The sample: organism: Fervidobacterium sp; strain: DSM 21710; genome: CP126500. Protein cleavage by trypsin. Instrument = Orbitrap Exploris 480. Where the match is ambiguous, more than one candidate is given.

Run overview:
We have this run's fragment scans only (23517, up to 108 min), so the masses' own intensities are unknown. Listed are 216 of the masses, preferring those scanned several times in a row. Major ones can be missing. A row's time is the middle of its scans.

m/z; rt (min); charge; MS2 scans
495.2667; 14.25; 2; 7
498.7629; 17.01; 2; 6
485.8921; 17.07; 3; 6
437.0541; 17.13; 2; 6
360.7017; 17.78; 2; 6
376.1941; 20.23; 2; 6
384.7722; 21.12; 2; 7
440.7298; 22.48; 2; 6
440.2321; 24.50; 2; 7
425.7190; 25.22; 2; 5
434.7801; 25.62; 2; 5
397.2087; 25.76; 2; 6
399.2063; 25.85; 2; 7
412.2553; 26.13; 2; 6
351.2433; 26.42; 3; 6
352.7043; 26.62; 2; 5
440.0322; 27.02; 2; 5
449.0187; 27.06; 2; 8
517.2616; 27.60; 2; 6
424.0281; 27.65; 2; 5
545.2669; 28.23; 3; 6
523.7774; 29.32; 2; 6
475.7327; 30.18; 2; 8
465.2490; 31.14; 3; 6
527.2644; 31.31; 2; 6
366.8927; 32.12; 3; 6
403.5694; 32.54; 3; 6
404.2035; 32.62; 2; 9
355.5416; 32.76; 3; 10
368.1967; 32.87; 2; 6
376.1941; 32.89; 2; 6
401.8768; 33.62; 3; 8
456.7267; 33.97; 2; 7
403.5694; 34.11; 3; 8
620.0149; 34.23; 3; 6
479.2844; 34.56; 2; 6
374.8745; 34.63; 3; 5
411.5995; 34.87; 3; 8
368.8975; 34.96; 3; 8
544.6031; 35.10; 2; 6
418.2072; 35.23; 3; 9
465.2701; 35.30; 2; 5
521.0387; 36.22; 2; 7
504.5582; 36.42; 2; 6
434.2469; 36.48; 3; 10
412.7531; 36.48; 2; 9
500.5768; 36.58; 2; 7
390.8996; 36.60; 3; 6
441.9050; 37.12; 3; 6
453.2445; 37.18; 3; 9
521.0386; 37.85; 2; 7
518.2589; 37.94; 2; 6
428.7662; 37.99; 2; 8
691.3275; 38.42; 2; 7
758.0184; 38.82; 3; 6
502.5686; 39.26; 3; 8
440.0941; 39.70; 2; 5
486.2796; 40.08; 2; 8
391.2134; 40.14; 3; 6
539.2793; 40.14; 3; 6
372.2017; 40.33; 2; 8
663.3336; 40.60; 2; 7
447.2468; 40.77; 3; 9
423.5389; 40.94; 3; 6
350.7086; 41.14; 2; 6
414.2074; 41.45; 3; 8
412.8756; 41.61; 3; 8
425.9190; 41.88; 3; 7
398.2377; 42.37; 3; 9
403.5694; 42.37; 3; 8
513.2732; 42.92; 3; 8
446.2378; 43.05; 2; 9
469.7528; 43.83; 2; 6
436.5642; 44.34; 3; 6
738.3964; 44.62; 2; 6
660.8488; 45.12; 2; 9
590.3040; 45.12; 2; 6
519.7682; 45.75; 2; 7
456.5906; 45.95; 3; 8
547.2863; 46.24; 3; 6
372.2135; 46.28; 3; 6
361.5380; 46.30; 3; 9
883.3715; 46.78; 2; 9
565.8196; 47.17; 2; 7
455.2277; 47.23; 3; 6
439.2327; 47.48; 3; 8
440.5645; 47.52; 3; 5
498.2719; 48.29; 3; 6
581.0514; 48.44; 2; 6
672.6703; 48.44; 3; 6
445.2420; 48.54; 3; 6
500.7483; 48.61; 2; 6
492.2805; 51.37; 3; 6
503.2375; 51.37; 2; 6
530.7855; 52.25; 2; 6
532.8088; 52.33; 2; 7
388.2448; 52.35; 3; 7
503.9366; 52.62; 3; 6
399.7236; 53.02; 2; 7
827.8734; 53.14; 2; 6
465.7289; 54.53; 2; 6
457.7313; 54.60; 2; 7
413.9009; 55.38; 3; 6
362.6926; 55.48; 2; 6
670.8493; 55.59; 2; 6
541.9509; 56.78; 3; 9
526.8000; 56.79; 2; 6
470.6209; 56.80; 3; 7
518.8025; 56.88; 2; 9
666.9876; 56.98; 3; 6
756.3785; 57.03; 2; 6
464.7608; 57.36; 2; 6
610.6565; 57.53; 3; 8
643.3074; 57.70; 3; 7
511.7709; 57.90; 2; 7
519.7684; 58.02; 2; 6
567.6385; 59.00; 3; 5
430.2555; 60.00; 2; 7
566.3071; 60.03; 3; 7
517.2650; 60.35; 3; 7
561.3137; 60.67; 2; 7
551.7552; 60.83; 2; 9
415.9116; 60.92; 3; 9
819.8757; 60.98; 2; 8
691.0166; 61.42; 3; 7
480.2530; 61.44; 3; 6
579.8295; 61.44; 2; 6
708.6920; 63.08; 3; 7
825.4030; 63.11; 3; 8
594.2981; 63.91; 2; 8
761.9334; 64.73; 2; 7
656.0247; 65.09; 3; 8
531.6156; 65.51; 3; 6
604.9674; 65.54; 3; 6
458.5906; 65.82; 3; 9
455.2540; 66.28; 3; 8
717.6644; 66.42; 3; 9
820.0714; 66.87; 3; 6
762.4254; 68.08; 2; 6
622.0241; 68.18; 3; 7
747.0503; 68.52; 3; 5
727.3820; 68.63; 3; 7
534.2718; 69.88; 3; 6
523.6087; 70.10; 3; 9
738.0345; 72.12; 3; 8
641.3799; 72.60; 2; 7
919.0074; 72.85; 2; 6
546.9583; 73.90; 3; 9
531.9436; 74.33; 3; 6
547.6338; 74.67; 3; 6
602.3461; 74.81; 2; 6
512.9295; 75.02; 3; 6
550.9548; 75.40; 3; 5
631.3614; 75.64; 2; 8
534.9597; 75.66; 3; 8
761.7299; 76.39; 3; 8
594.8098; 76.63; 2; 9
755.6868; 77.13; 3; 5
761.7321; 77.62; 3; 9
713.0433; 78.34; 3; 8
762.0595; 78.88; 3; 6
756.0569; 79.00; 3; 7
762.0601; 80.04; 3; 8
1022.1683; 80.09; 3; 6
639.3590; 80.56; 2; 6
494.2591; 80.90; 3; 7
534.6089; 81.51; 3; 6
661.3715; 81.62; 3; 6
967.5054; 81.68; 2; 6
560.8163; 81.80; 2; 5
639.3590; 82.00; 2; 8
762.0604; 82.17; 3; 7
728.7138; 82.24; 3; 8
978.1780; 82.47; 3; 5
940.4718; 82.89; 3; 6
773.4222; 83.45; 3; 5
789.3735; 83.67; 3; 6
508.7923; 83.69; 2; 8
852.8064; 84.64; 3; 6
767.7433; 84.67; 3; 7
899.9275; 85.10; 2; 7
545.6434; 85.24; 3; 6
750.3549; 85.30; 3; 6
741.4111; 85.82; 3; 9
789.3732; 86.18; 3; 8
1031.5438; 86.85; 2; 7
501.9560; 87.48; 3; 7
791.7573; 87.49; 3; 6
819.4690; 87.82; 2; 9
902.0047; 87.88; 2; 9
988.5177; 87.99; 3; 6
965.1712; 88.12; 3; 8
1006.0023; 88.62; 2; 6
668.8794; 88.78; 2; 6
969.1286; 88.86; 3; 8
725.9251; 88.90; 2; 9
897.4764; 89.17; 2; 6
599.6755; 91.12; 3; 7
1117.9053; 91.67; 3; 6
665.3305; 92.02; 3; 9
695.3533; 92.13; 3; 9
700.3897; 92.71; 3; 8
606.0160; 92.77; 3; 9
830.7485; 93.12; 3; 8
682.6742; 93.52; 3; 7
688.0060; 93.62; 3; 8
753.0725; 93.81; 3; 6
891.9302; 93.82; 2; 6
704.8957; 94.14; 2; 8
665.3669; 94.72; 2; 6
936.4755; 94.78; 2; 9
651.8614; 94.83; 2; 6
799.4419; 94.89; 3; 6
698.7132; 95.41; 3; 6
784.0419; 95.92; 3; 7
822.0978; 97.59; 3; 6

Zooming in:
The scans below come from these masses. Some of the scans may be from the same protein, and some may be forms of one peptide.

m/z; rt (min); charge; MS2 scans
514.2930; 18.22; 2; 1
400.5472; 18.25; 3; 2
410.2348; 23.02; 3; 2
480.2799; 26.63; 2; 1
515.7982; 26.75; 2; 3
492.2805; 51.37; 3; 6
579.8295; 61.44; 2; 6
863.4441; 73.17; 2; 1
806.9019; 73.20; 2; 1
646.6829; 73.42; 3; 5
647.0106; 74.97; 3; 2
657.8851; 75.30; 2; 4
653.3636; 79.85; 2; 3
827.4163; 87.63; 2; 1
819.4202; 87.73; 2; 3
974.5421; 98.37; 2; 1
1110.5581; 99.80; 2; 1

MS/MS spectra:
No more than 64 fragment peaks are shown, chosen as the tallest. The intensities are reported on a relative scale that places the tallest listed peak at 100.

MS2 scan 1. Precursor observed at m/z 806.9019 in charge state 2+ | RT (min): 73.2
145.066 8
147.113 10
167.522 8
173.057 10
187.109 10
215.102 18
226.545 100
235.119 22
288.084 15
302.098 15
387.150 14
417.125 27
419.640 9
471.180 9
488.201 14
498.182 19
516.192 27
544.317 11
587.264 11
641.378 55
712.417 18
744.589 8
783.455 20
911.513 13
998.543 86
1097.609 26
Fragment ions: 147.113 [y1 +K], 544.317 [y4 +HIF], 641.378 [y5 +P], 712.417 [y6 +A], 783.455 [y7 +A], 911.513 [y8 +Q], 998.543 [y9 +S], 1097.609 [y10 +V], 215.102 [b2 +VD], 387.150 [b4 +GD], 516.192 [b5 +E], 498.182 [b5-H2O], 187.109 [a2], 488.201 [a5], 173.057 [DG internal], 235.119 [PH internal], 288.084 [DGD internal], 302.098 [GDE internal], 417.125 [DGDE internal]
Interpretation: VDGDEVSQAAPHIFK [almost certain]

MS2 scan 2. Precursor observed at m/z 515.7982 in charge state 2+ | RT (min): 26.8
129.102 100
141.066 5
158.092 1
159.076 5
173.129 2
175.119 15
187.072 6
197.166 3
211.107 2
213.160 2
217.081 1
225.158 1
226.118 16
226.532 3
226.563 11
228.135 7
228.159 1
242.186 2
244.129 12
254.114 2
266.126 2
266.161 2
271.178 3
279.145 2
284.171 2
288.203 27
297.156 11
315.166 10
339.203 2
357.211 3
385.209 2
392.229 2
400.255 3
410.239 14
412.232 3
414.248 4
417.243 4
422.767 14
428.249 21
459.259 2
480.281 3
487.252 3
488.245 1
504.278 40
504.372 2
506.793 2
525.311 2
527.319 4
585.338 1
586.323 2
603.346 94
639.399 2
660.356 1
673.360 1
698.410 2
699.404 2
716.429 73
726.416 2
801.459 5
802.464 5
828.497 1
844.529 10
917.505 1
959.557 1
Fragment ions: 175.119 [y1 +R], 288.203 [y2 +L], 417.243 [y3 +E], 504.278 [y4 +S], 603.346 [y5 +V], 716.429 [y6 +I], 844.529 [y7 +K], 422.767 [y7++], 959.557 [y8 +D], 480.281 [y8++], 187.072 [b2 +AD], 315.166 [b3 +K], 428.249 [b4 +I], 527.319 [b5 +V], 158.092 [y1-NH3], 271.178 [y2-NH3], 487.252 [y4-NH3], 244.129 [y4-NH3++], 585.338 [y5-H2O], 586.323 [y5-NH3], 699.404 [y6-NH3], 414.248 [y7-NH3++], 297.156 [b3-H2O], 410.239 [b4-H2O], 159.076 [a2], 400.255 [a4], 506.793 [precursor-H2O++], 213.160 [IV internal], 217.081 [SE internal], 242.186 [KI internal], 357.211 [DKI internal]
Interpretation: ADKIVSELR [about even]; or ADKLVSELR [about even]

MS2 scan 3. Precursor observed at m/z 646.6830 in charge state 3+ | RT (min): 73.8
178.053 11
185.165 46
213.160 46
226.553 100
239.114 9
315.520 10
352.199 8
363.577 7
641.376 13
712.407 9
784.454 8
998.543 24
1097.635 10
Against scan 1, this peptide measures about 325.24 Da heavier. Recurring here: scan 1's y5, y6 and y9.
Fragment ions: 641.376 [y5], 712.407 [y6 +A], 998.543 [y9 +SQA], 213.160 [b2 +VL], 185.165 [a2]
Interpretation: VLIVDGDEVSQAAPHIFK [about even]

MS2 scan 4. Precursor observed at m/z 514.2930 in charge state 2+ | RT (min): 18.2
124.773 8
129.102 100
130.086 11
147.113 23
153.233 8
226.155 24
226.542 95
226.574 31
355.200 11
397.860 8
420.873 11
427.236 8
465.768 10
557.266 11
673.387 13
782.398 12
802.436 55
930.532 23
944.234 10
Fragment ions: 147.113 [y1 +K], 673.387 [y6], 802.436 [y7 +E], 930.532 [y8 +K], 465.768 [y8++], 226.155 [b2 +PK], 355.200 [b3 +E], 782.398 [b7], 129.102 [y1-H2O], 130.086 [y1-NH3]
Interpretation: PKEVEQAVK [almost certain]

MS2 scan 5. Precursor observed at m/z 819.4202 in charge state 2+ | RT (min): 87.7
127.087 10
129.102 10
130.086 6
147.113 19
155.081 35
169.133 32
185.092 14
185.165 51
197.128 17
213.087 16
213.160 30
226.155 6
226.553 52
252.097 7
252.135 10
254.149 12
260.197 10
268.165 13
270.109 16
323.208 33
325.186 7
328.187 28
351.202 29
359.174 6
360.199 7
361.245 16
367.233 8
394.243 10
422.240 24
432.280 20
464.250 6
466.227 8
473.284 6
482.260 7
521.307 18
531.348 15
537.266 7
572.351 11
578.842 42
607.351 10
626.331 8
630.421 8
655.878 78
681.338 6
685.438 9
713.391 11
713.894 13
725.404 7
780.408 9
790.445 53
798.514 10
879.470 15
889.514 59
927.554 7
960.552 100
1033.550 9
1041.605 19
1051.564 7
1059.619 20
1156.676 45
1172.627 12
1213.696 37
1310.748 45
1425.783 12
Fragment ions: 360.199 [y4], 473.284 [y5 +I], 572.351 [y6 +V], 685.438 [y7 +I], 798.514 [y8 +L], 927.554 [y9 +E], 1041.605 [y10 +N], 521.307 [y10++], 1172.627 [y11 +M]
Interpretation: GTGSYMNELIVIAGGR [highly likely]

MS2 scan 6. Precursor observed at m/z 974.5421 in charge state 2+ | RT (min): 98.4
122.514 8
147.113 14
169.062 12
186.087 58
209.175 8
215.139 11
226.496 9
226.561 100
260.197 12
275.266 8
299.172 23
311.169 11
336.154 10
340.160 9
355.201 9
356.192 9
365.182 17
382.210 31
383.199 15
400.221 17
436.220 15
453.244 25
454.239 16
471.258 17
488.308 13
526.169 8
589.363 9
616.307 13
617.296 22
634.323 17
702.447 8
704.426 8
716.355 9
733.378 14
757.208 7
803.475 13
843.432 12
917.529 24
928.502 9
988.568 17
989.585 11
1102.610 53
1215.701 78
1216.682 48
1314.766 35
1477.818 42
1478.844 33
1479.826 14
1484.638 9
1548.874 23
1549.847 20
Fragment ions: 147.113 [y1 +K], 260.197 [y2 +I], 488.308 [y4 +DI], 589.363 [y5 +T], 702.447 [y6 +L], 803.475 [y7 +T], 917.529 [y8 +N], 988.568 [y9 +A], 1102.610 [y10 +N], 1215.701 [y11 +L], 1314.766 [y12 +V], 1477.818 [y13 +Y], 1548.874 [y14 +A], 186.087 [b2 +AN], 299.172 [b3 +L], 400.221 [b4 +T], 471.258 [b5 +A], 634.323 [b6 +Y], 733.378 [b7 +V], 169.062 [b2-NH3], 382.210 [b4-H2O], 383.199 [b4-NH3], 453.244 [b5-H2O], 616.307 [b6-H2O], 617.296 [b6-NH3], 716.355 [b7-NH3], 215.139 [LT internal], 336.154 [TAY internal]
Interpretation: ANLTAYVLNANTLTDIIK [almost certain]

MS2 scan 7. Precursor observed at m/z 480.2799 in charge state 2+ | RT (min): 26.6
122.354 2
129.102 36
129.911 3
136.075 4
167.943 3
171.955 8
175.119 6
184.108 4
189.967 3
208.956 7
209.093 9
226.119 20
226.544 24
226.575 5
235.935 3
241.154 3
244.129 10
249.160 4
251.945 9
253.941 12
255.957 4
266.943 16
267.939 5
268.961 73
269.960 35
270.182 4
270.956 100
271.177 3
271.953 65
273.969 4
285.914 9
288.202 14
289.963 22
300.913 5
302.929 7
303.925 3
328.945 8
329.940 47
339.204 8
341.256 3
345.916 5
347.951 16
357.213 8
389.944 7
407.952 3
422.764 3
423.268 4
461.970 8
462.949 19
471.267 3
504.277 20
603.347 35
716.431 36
Fragment ions: 175.119 [y1 +R], 288.202 [y2 +L], 504.277 [y4 +SE], 603.347 [y5 +V], 716.431 [y6 +L], 422.764 [y7++ +K], 244.129 [b2 +DK], 357.213 [b3 +L], 271.177 [y2-NH3], 226.119 [b2-H2O], 339.204 [b3-H2O], 471.267 [precursor-H2O++], 341.256 [KLV internal]
Interpretation: DKLVSELR [highly likely]; or DKIVSELR [less likely]

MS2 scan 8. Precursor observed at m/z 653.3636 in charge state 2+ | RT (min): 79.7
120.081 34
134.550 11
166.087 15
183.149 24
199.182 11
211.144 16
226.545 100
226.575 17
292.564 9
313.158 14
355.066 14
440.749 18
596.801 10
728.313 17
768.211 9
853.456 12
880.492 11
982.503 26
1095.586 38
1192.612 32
Fragment ions: 166.087 [y1 +F], 313.158 [y2 +F], 853.456 [y7], 982.503 [y8 +E], 1095.586 [y9 +L], 211.144 [b2 +IP], 183.149 [a2], 120.081 [imm(F)]
Interpretation: IPLESRPTVFF [almost certain]

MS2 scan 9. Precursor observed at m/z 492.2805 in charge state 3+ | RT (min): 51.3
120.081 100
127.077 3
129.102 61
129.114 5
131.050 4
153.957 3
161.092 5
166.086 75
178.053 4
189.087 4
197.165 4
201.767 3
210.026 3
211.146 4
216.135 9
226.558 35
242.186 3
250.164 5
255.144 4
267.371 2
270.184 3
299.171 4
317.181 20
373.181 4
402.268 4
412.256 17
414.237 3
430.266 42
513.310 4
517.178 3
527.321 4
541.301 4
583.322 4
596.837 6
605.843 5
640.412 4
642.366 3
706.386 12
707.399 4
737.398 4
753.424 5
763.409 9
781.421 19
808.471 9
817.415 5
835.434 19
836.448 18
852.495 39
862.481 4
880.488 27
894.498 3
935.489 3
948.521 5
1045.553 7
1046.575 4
Fragment ions: 166.086 [y1 +F], 706.386 [y6], 835.434 [y7 +E], 948.521 [y8 +L], 1045.553 [y9 +P], 189.087 [b2 +TS], 317.181 [b3 +K], 430.266 [b4 +I], 527.321 [b5 +P], 640.412 [b6 +L], 605.843 [b11++], 817.415 [y7-H2O], 299.171 [b3-H2O], 412.256 [b4-H2O], 596.837 [b11-H2O++], 161.092 [a2], 402.268 [a4], 211.146 [IP internal], 216.135 [SK internal], 242.186 [KI internal], 373.181 [ESR internal], 583.322 [PLESR internal], 120.081 [imm(F)], 129.114 [imm(R)]
Interpretation: TSKIPLESRPTVF [almost certain]

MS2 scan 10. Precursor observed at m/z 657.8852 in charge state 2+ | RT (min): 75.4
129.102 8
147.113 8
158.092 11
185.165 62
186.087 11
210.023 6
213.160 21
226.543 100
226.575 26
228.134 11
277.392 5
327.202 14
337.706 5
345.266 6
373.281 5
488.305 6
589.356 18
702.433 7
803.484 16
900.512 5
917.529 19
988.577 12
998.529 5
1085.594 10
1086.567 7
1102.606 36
Relative to scan 6, this peptide measures about 633.31 Da lighter. Shared peaks include scan 6's y1, y4, y5, y6, y7, y8, y9 and y10.
Fragment ions: 147.113 [y1 +K], 373.281 [y3 +II], 488.305 [y4 +D], 589.356 [y5 +T], 702.433 [y6 +L], 803.484 [y7 +T], 917.529 [y8 +N], 988.577 [y9 +A], 1102.606 [y10 +N], 213.160 [b2 +VL], 327.202 [b3 +N], 129.102 [y1-H2O], 900.512 [y8-NH3], 1085.594 [y10-NH3], 185.165 [a2], 158.092 [NA-CO internal], 186.087 [NA internal], 228.134 [LN internal]
Interpretation: VLNANTLTDIIK [almost certain]

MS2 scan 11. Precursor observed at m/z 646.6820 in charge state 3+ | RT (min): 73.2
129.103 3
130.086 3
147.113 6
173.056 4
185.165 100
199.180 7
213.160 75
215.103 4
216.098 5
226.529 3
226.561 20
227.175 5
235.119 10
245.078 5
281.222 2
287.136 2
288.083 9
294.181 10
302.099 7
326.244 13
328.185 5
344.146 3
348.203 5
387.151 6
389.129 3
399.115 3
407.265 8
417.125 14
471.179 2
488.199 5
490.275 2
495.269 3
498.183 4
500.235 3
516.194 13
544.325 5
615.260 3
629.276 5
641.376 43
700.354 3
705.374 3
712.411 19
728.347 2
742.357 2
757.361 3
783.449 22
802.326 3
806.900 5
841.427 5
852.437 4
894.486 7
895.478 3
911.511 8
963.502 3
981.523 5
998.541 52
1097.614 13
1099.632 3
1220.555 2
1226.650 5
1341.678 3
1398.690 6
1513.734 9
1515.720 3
Compared with scan 1, the neutral mass is about 325.23 Da heavier. Shared peaks include scan 1's y1, y4, y5, y6, y7, y8, y9 and y10. Shifted by that mass: that scan's b5 to 841.427 (b8 here).
Fragment ions: 147.113 [y1 +K], 294.181 [y2 +F], 407.265 [y3 +I], 544.325 [y4 +H], 641.376 [y5 +P], 712.411 [y6 +A], 783.449 [y7 +A], 911.511 [y8 +Q], 998.541 [y9 +S], 1097.614 [y10 +V], 1341.678 [y12 +DE], 1398.690 [y13 +G], 1513.734 [y14 +D], 757.361 [y14++], 806.900 [y15++ +V], 213.160 [b2 +VL], 326.244 [b3 +I], 841.427 [b8], 129.103 [y1-H2O], 130.086 [y1-NH3], 894.486 [y8-NH3], 981.523 [y9-NH3], 185.165 [a2], 173.056 [DG internal], 199.180 [LI-CO internal], 215.103 [VD internal], 216.098 [SQ internal], 227.175 [LI internal], 235.119 [PH internal], 245.078 [DE internal], 287.136 [SQA internal], 288.083 [DGD internal], 302.099 [GDE internal], 328.185 [IVD internal], 344.146 [DEV internal], 348.203 [PHI internal], 387.151 [VDGD internal], 417.125 [DGDE internal], 495.269 [PHIF internal]
Interpretation: VLIVDGDEVSQAAPHIFK [almost certain]

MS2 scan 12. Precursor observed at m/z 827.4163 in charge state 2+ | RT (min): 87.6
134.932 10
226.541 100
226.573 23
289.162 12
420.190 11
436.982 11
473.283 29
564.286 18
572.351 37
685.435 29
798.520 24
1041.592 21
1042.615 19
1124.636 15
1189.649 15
Compared with scan 5, this peptide measures about 15.99 Da heavier. Recurring here: scan 5's y5, y6, y7 and y8.
Fragment ions: 289.162 [y3 +GGR], 473.283 [y5 +IA], 572.351 [y6 +V], 685.435 [y7 +I], 798.520 [y8 +L], 1124.636 [y11-CH4SO]
Interpretation: GTGSYM[Oxidation]NELIVIAGGR [highly likely]

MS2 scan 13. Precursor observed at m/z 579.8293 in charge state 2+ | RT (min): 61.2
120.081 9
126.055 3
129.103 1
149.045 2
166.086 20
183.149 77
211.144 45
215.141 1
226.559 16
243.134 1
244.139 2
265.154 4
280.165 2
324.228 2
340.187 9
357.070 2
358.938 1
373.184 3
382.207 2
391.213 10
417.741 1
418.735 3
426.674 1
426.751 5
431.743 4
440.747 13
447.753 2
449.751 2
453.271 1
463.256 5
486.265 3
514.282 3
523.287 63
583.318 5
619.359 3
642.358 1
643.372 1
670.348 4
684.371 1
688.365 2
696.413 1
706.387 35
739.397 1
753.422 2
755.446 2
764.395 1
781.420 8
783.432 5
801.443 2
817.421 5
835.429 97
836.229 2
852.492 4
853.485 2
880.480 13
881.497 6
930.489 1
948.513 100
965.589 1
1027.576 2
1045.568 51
Against scan 8, the neutral mass is about 147.07 Da lighter. The peaks in common include that scan's b2 and y1. Moved by the same mass: that scan's y7 to 706.387 (y6 here), y8 to 835.429 (y7 here), y9 to 948.513 (y8 here).
Fragment ions: 166.086 [y1 +F], 265.154 [y2 +V], 463.256 [y4 +PT], 619.359 [y5 +R], 706.387 [y6 +S], 835.429 [y7 +E], 948.513 [y8 +L], 1045.568 [y9 +P], 523.287 [y9++], 211.144 [b2 +IP], 324.228 [b3 +L], 453.271 [b4 +E], 447.753 [b8++], 817.421 [y7-H2O], 514.282 [y9-H2O++], 183.149 [a2], 215.141 [LE-CO internal], 243.134 [LE internal], 244.139 [SR internal], 340.187 [PLE internal], 373.184 [ESR internal], 486.265 [LESR internal], 583.318 [PLESR internal], 120.081 [imm(F)]
Interpretation: IPLESRPTVF [almost certain]

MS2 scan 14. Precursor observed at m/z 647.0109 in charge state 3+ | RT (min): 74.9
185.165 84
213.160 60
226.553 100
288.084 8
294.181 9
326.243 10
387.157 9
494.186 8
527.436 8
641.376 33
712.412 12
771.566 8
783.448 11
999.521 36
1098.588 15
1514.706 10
Compared with scan 11, the neutral mass is about 0.99 Da heavier. Shared peaks include that scan's b2, b3, y2, y5, y6 and y7. Shifted by that mass: scan 11's y9 to 999.521, y10 to 1098.588, y14 to 1514.706.
Fragment ions: 294.181 [y2 +FK], 641.376 [y5 +PHI], 712.412 [y6 +A], 783.448 [y7 +A], 999.521 [y9 +SQ[Deamidated]], 1098.588 [y10 +V], 1514.706 [y14], 213.160 [b2 +VL], 326.243 [b3 +I], 185.165 [a2], 288.084 [DGD internal]
Interpretation: VLIVDGDEVSQ[Deamidated]AAPHIFK [highly likely]

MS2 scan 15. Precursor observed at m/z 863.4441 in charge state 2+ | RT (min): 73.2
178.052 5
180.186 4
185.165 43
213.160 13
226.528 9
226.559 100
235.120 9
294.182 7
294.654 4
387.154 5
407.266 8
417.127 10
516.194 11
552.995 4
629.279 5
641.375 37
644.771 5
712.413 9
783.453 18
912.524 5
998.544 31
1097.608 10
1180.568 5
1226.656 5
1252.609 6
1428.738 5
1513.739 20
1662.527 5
Relative to scan 1, the neutral mass is about 113.08 Da heavier. Shared peaks include scan 1's y5, y6, y7, y9 and y10. Shifted by that mass: scan 1's b5 to 629.279 (b6 here).
Fragment ions: 294.182 [y2 +FK], 407.266 [y3 +I], 641.375 [y5 +PH], 712.413 [y6 +A], 783.453 [y7 +A], 998.544 [y9 +SQ], 1097.608 [y10 +V], 1226.656 [y11 +E], 1513.739 [y14 +DGD], 213.160 [b2 +IV], 629.279 [b6], 185.165 [a2], 235.120 [PH internal], 387.154 [VDGD internal], 417.127 [DGDE internal]
Interpretation: IVDGDEVSQAAPHIFK [almost certain]

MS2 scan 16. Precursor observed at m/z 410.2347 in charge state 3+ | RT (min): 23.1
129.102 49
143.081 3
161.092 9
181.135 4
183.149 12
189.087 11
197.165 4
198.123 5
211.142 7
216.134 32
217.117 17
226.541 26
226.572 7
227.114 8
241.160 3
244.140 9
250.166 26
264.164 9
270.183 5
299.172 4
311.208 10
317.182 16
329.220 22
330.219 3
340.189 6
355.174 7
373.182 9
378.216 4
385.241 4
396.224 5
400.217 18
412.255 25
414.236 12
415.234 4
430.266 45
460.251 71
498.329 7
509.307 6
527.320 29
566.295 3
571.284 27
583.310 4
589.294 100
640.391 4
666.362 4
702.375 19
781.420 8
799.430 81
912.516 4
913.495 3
Compared with scan 9, this peptide measures about 246.14 Da lighter. Recurring here: scan 9's b2, b3, b4 and b5. Moved by the same mass: scan 9's y6 to 460.251 (y4 here), y7 to 589.294 (y5 here), y8 to 702.375 (y6 here), y9 to 799.430 (y7 here).
Fragment ions: 217.117 [y2 +PT], 460.251 [y4 +SR], 589.294 [y5 +E], 702.375 [y6 +L], 799.430 [y7 +P], 400.217 [y7++], 912.516 [y8 +I], 189.087 [b2 +TS], 317.182 [b3 +K], 430.266 [b4 +I], 527.320 [b5 +P], 264.164 [b5++], 571.284 [y5-H2O], 781.420 [y7-H2O], 299.172 [b3-H2O], 412.255 [b4-H2O], 509.307 [b5-H2O], 161.092 [a2], 183.149 [IP-CO internal], 198.123 [SK-H2O internal], 211.142 [IP internal], 216.134 [SK internal], 244.140 [SR internal], 311.208 [SKI-H2O internal], 329.220 [SKI internal], 340.189 [PLE internal], 355.174 [ESR-H2O internal], 373.182 [ESR internal]
Interpretation: TSKIPLESRPT [almost certain]

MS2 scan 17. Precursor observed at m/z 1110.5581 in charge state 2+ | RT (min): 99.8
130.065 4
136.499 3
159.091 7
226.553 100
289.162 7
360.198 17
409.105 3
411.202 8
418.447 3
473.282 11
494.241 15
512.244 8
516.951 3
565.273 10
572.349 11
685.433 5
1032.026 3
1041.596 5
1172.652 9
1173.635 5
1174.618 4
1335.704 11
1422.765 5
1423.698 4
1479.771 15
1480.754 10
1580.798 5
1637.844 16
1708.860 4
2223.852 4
Against scan 5, the neutral mass is about 582.28 Da heavier. Shared peaks include that scan's y4, y5, y6, y7, y10 and y11.
Fragment ions: 289.162 [y3 +GGR], 360.198 [y4 +A], 473.282 [y5 +I], 572.349 [y6 +V], 685.433 [y7 +I], 1041.596 [y10 +NEL], 1172.652 [y11 +M], 1335.704 [y12 +Y], 1422.765 [y13 +S], 1479.771 [y14 +G], 1580.798 [y15 +T], 1637.844 [y16 +G], 1708.860 [y17 +A], 411.202 [b3 +[Gln->pyro-Glu]-QLW], 512.244 [b4 +T], 494.241 [b4-H2O], 565.273 [b5-H2O], 159.091 [imm(W)]
Interpretation: [Gln->pyro-Glu]-QLWTAGTGSYMNELIVIAGGR [almost certain]

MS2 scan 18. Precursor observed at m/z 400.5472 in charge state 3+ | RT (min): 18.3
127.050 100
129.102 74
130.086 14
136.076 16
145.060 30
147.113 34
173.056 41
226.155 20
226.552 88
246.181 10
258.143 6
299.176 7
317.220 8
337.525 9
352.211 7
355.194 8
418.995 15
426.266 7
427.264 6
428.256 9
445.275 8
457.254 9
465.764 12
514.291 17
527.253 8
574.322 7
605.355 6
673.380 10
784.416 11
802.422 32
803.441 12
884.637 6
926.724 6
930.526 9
Compared with scan 4, this peptide measures about 172.05 Da heavier. Recurring here: scan 4's y1, y6, y7, y8 and y8++. Moved by the same mass: that scan's b3 to 527.253 (b5 here).
Fragment ions: 147.113 [y1 +K], 246.181 [y2 +V], 317.220 [y3 +A], 445.275 [y4 +Q], 574.322 [y5 +E], 673.380 [y6 +V], 802.422 [y7 +E], 930.526 [y8 +K], 465.764 [y8++], 514.291 [y9++ +P], 173.056 [b2 +GD], 527.253 [b5 +PKE], 129.102 [y1-H2O], 130.086 [y1-NH3], 427.264 [y4-H2O], 428.256 [y4-NH3], 784.416 [y7-H2O], 457.254 [y8-NH3++], 145.060 [a2], 226.155 [PK internal], 258.143 [KE internal]
Interpretation: GDPKEVEQAVK [almost certain]

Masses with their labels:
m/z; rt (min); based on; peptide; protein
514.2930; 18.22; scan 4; PKEVEQAVK; ABC transporter substrate-binding protein (A0A172T281)
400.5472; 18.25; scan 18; GDPKEVEQAVK; ABC transporter substrate-binding protein (A0A172T281)
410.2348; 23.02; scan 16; TSKIPLESRPT; ABC transporter substrate-binding protein (A0A172T281)
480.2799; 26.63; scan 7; DKLVSELR; ABC transporter substrate-binding protein (A0A172T281)
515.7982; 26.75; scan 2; ADKIVSELR (I or L uncertain); ABC transporter substrate-binding protein (A0A172T281)
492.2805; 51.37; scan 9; TSKIPLESRPTVF; ABC transporter substrate-binding protein (A0A172T281)
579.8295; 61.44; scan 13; IPLESRPTVF; ABC transporter substrate-binding protein (A0A172T281)
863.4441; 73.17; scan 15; IVDGDEVSQAAPHIFK; ABC transporter substrate-binding protein (A0A172T281)
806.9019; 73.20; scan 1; VDGDEVSQAAPHIFK; ABC transporter substrate-binding protein (A0A172T281)
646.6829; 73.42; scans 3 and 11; VLIVDGDEVSQAAPHIFK; ABC transporter substrate-binding protein (A0A172T281)
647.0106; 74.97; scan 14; VLIVDGDEVSQ[Deamidated]AAPHIFK; ABC transporter substrate-binding protein (A0A172T281)
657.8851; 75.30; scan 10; VLNANTLTDIIK; ABC transporter substrate-binding protein (A0A172T281)
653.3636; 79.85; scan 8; IPLESRPTVFF; ABC transporter substrate-binding protein (A0A172T281)
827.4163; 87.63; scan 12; GTGSYM[Oxidation]NELIVIAGGR; ABC transporter substrate-binding protein (A0A172T281)
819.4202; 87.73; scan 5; GTGSYMNELIVIAGGR; ABC transporter substrate-binding protein (A0A172T281)
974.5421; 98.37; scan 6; ANLTAYVLNANTLTDIIK; ABC transporter substrate-binding protein (A0A172T281)
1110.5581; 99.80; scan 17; [Gln->pyro-Glu]-QLWTAGTGSYMNELIVIAGGR; ABC transporter substrate-binding protein (A0A172T281)

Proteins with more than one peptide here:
- Scans 1, 2, 4, 5, 6, 7, 8, 9, 10, 11, 12, 13, 14, 15, 16, 17 and 18: 15 peptides of ABC transporter substrate-binding protein (ENU12_06595, A0A172T281, Fervidobacterium pennivorans). These scans cover residues 118-135, 150-158, 168-181, 192-212, 246-256 and 272-289 of its 302 residues. Scan 3 may belong here too.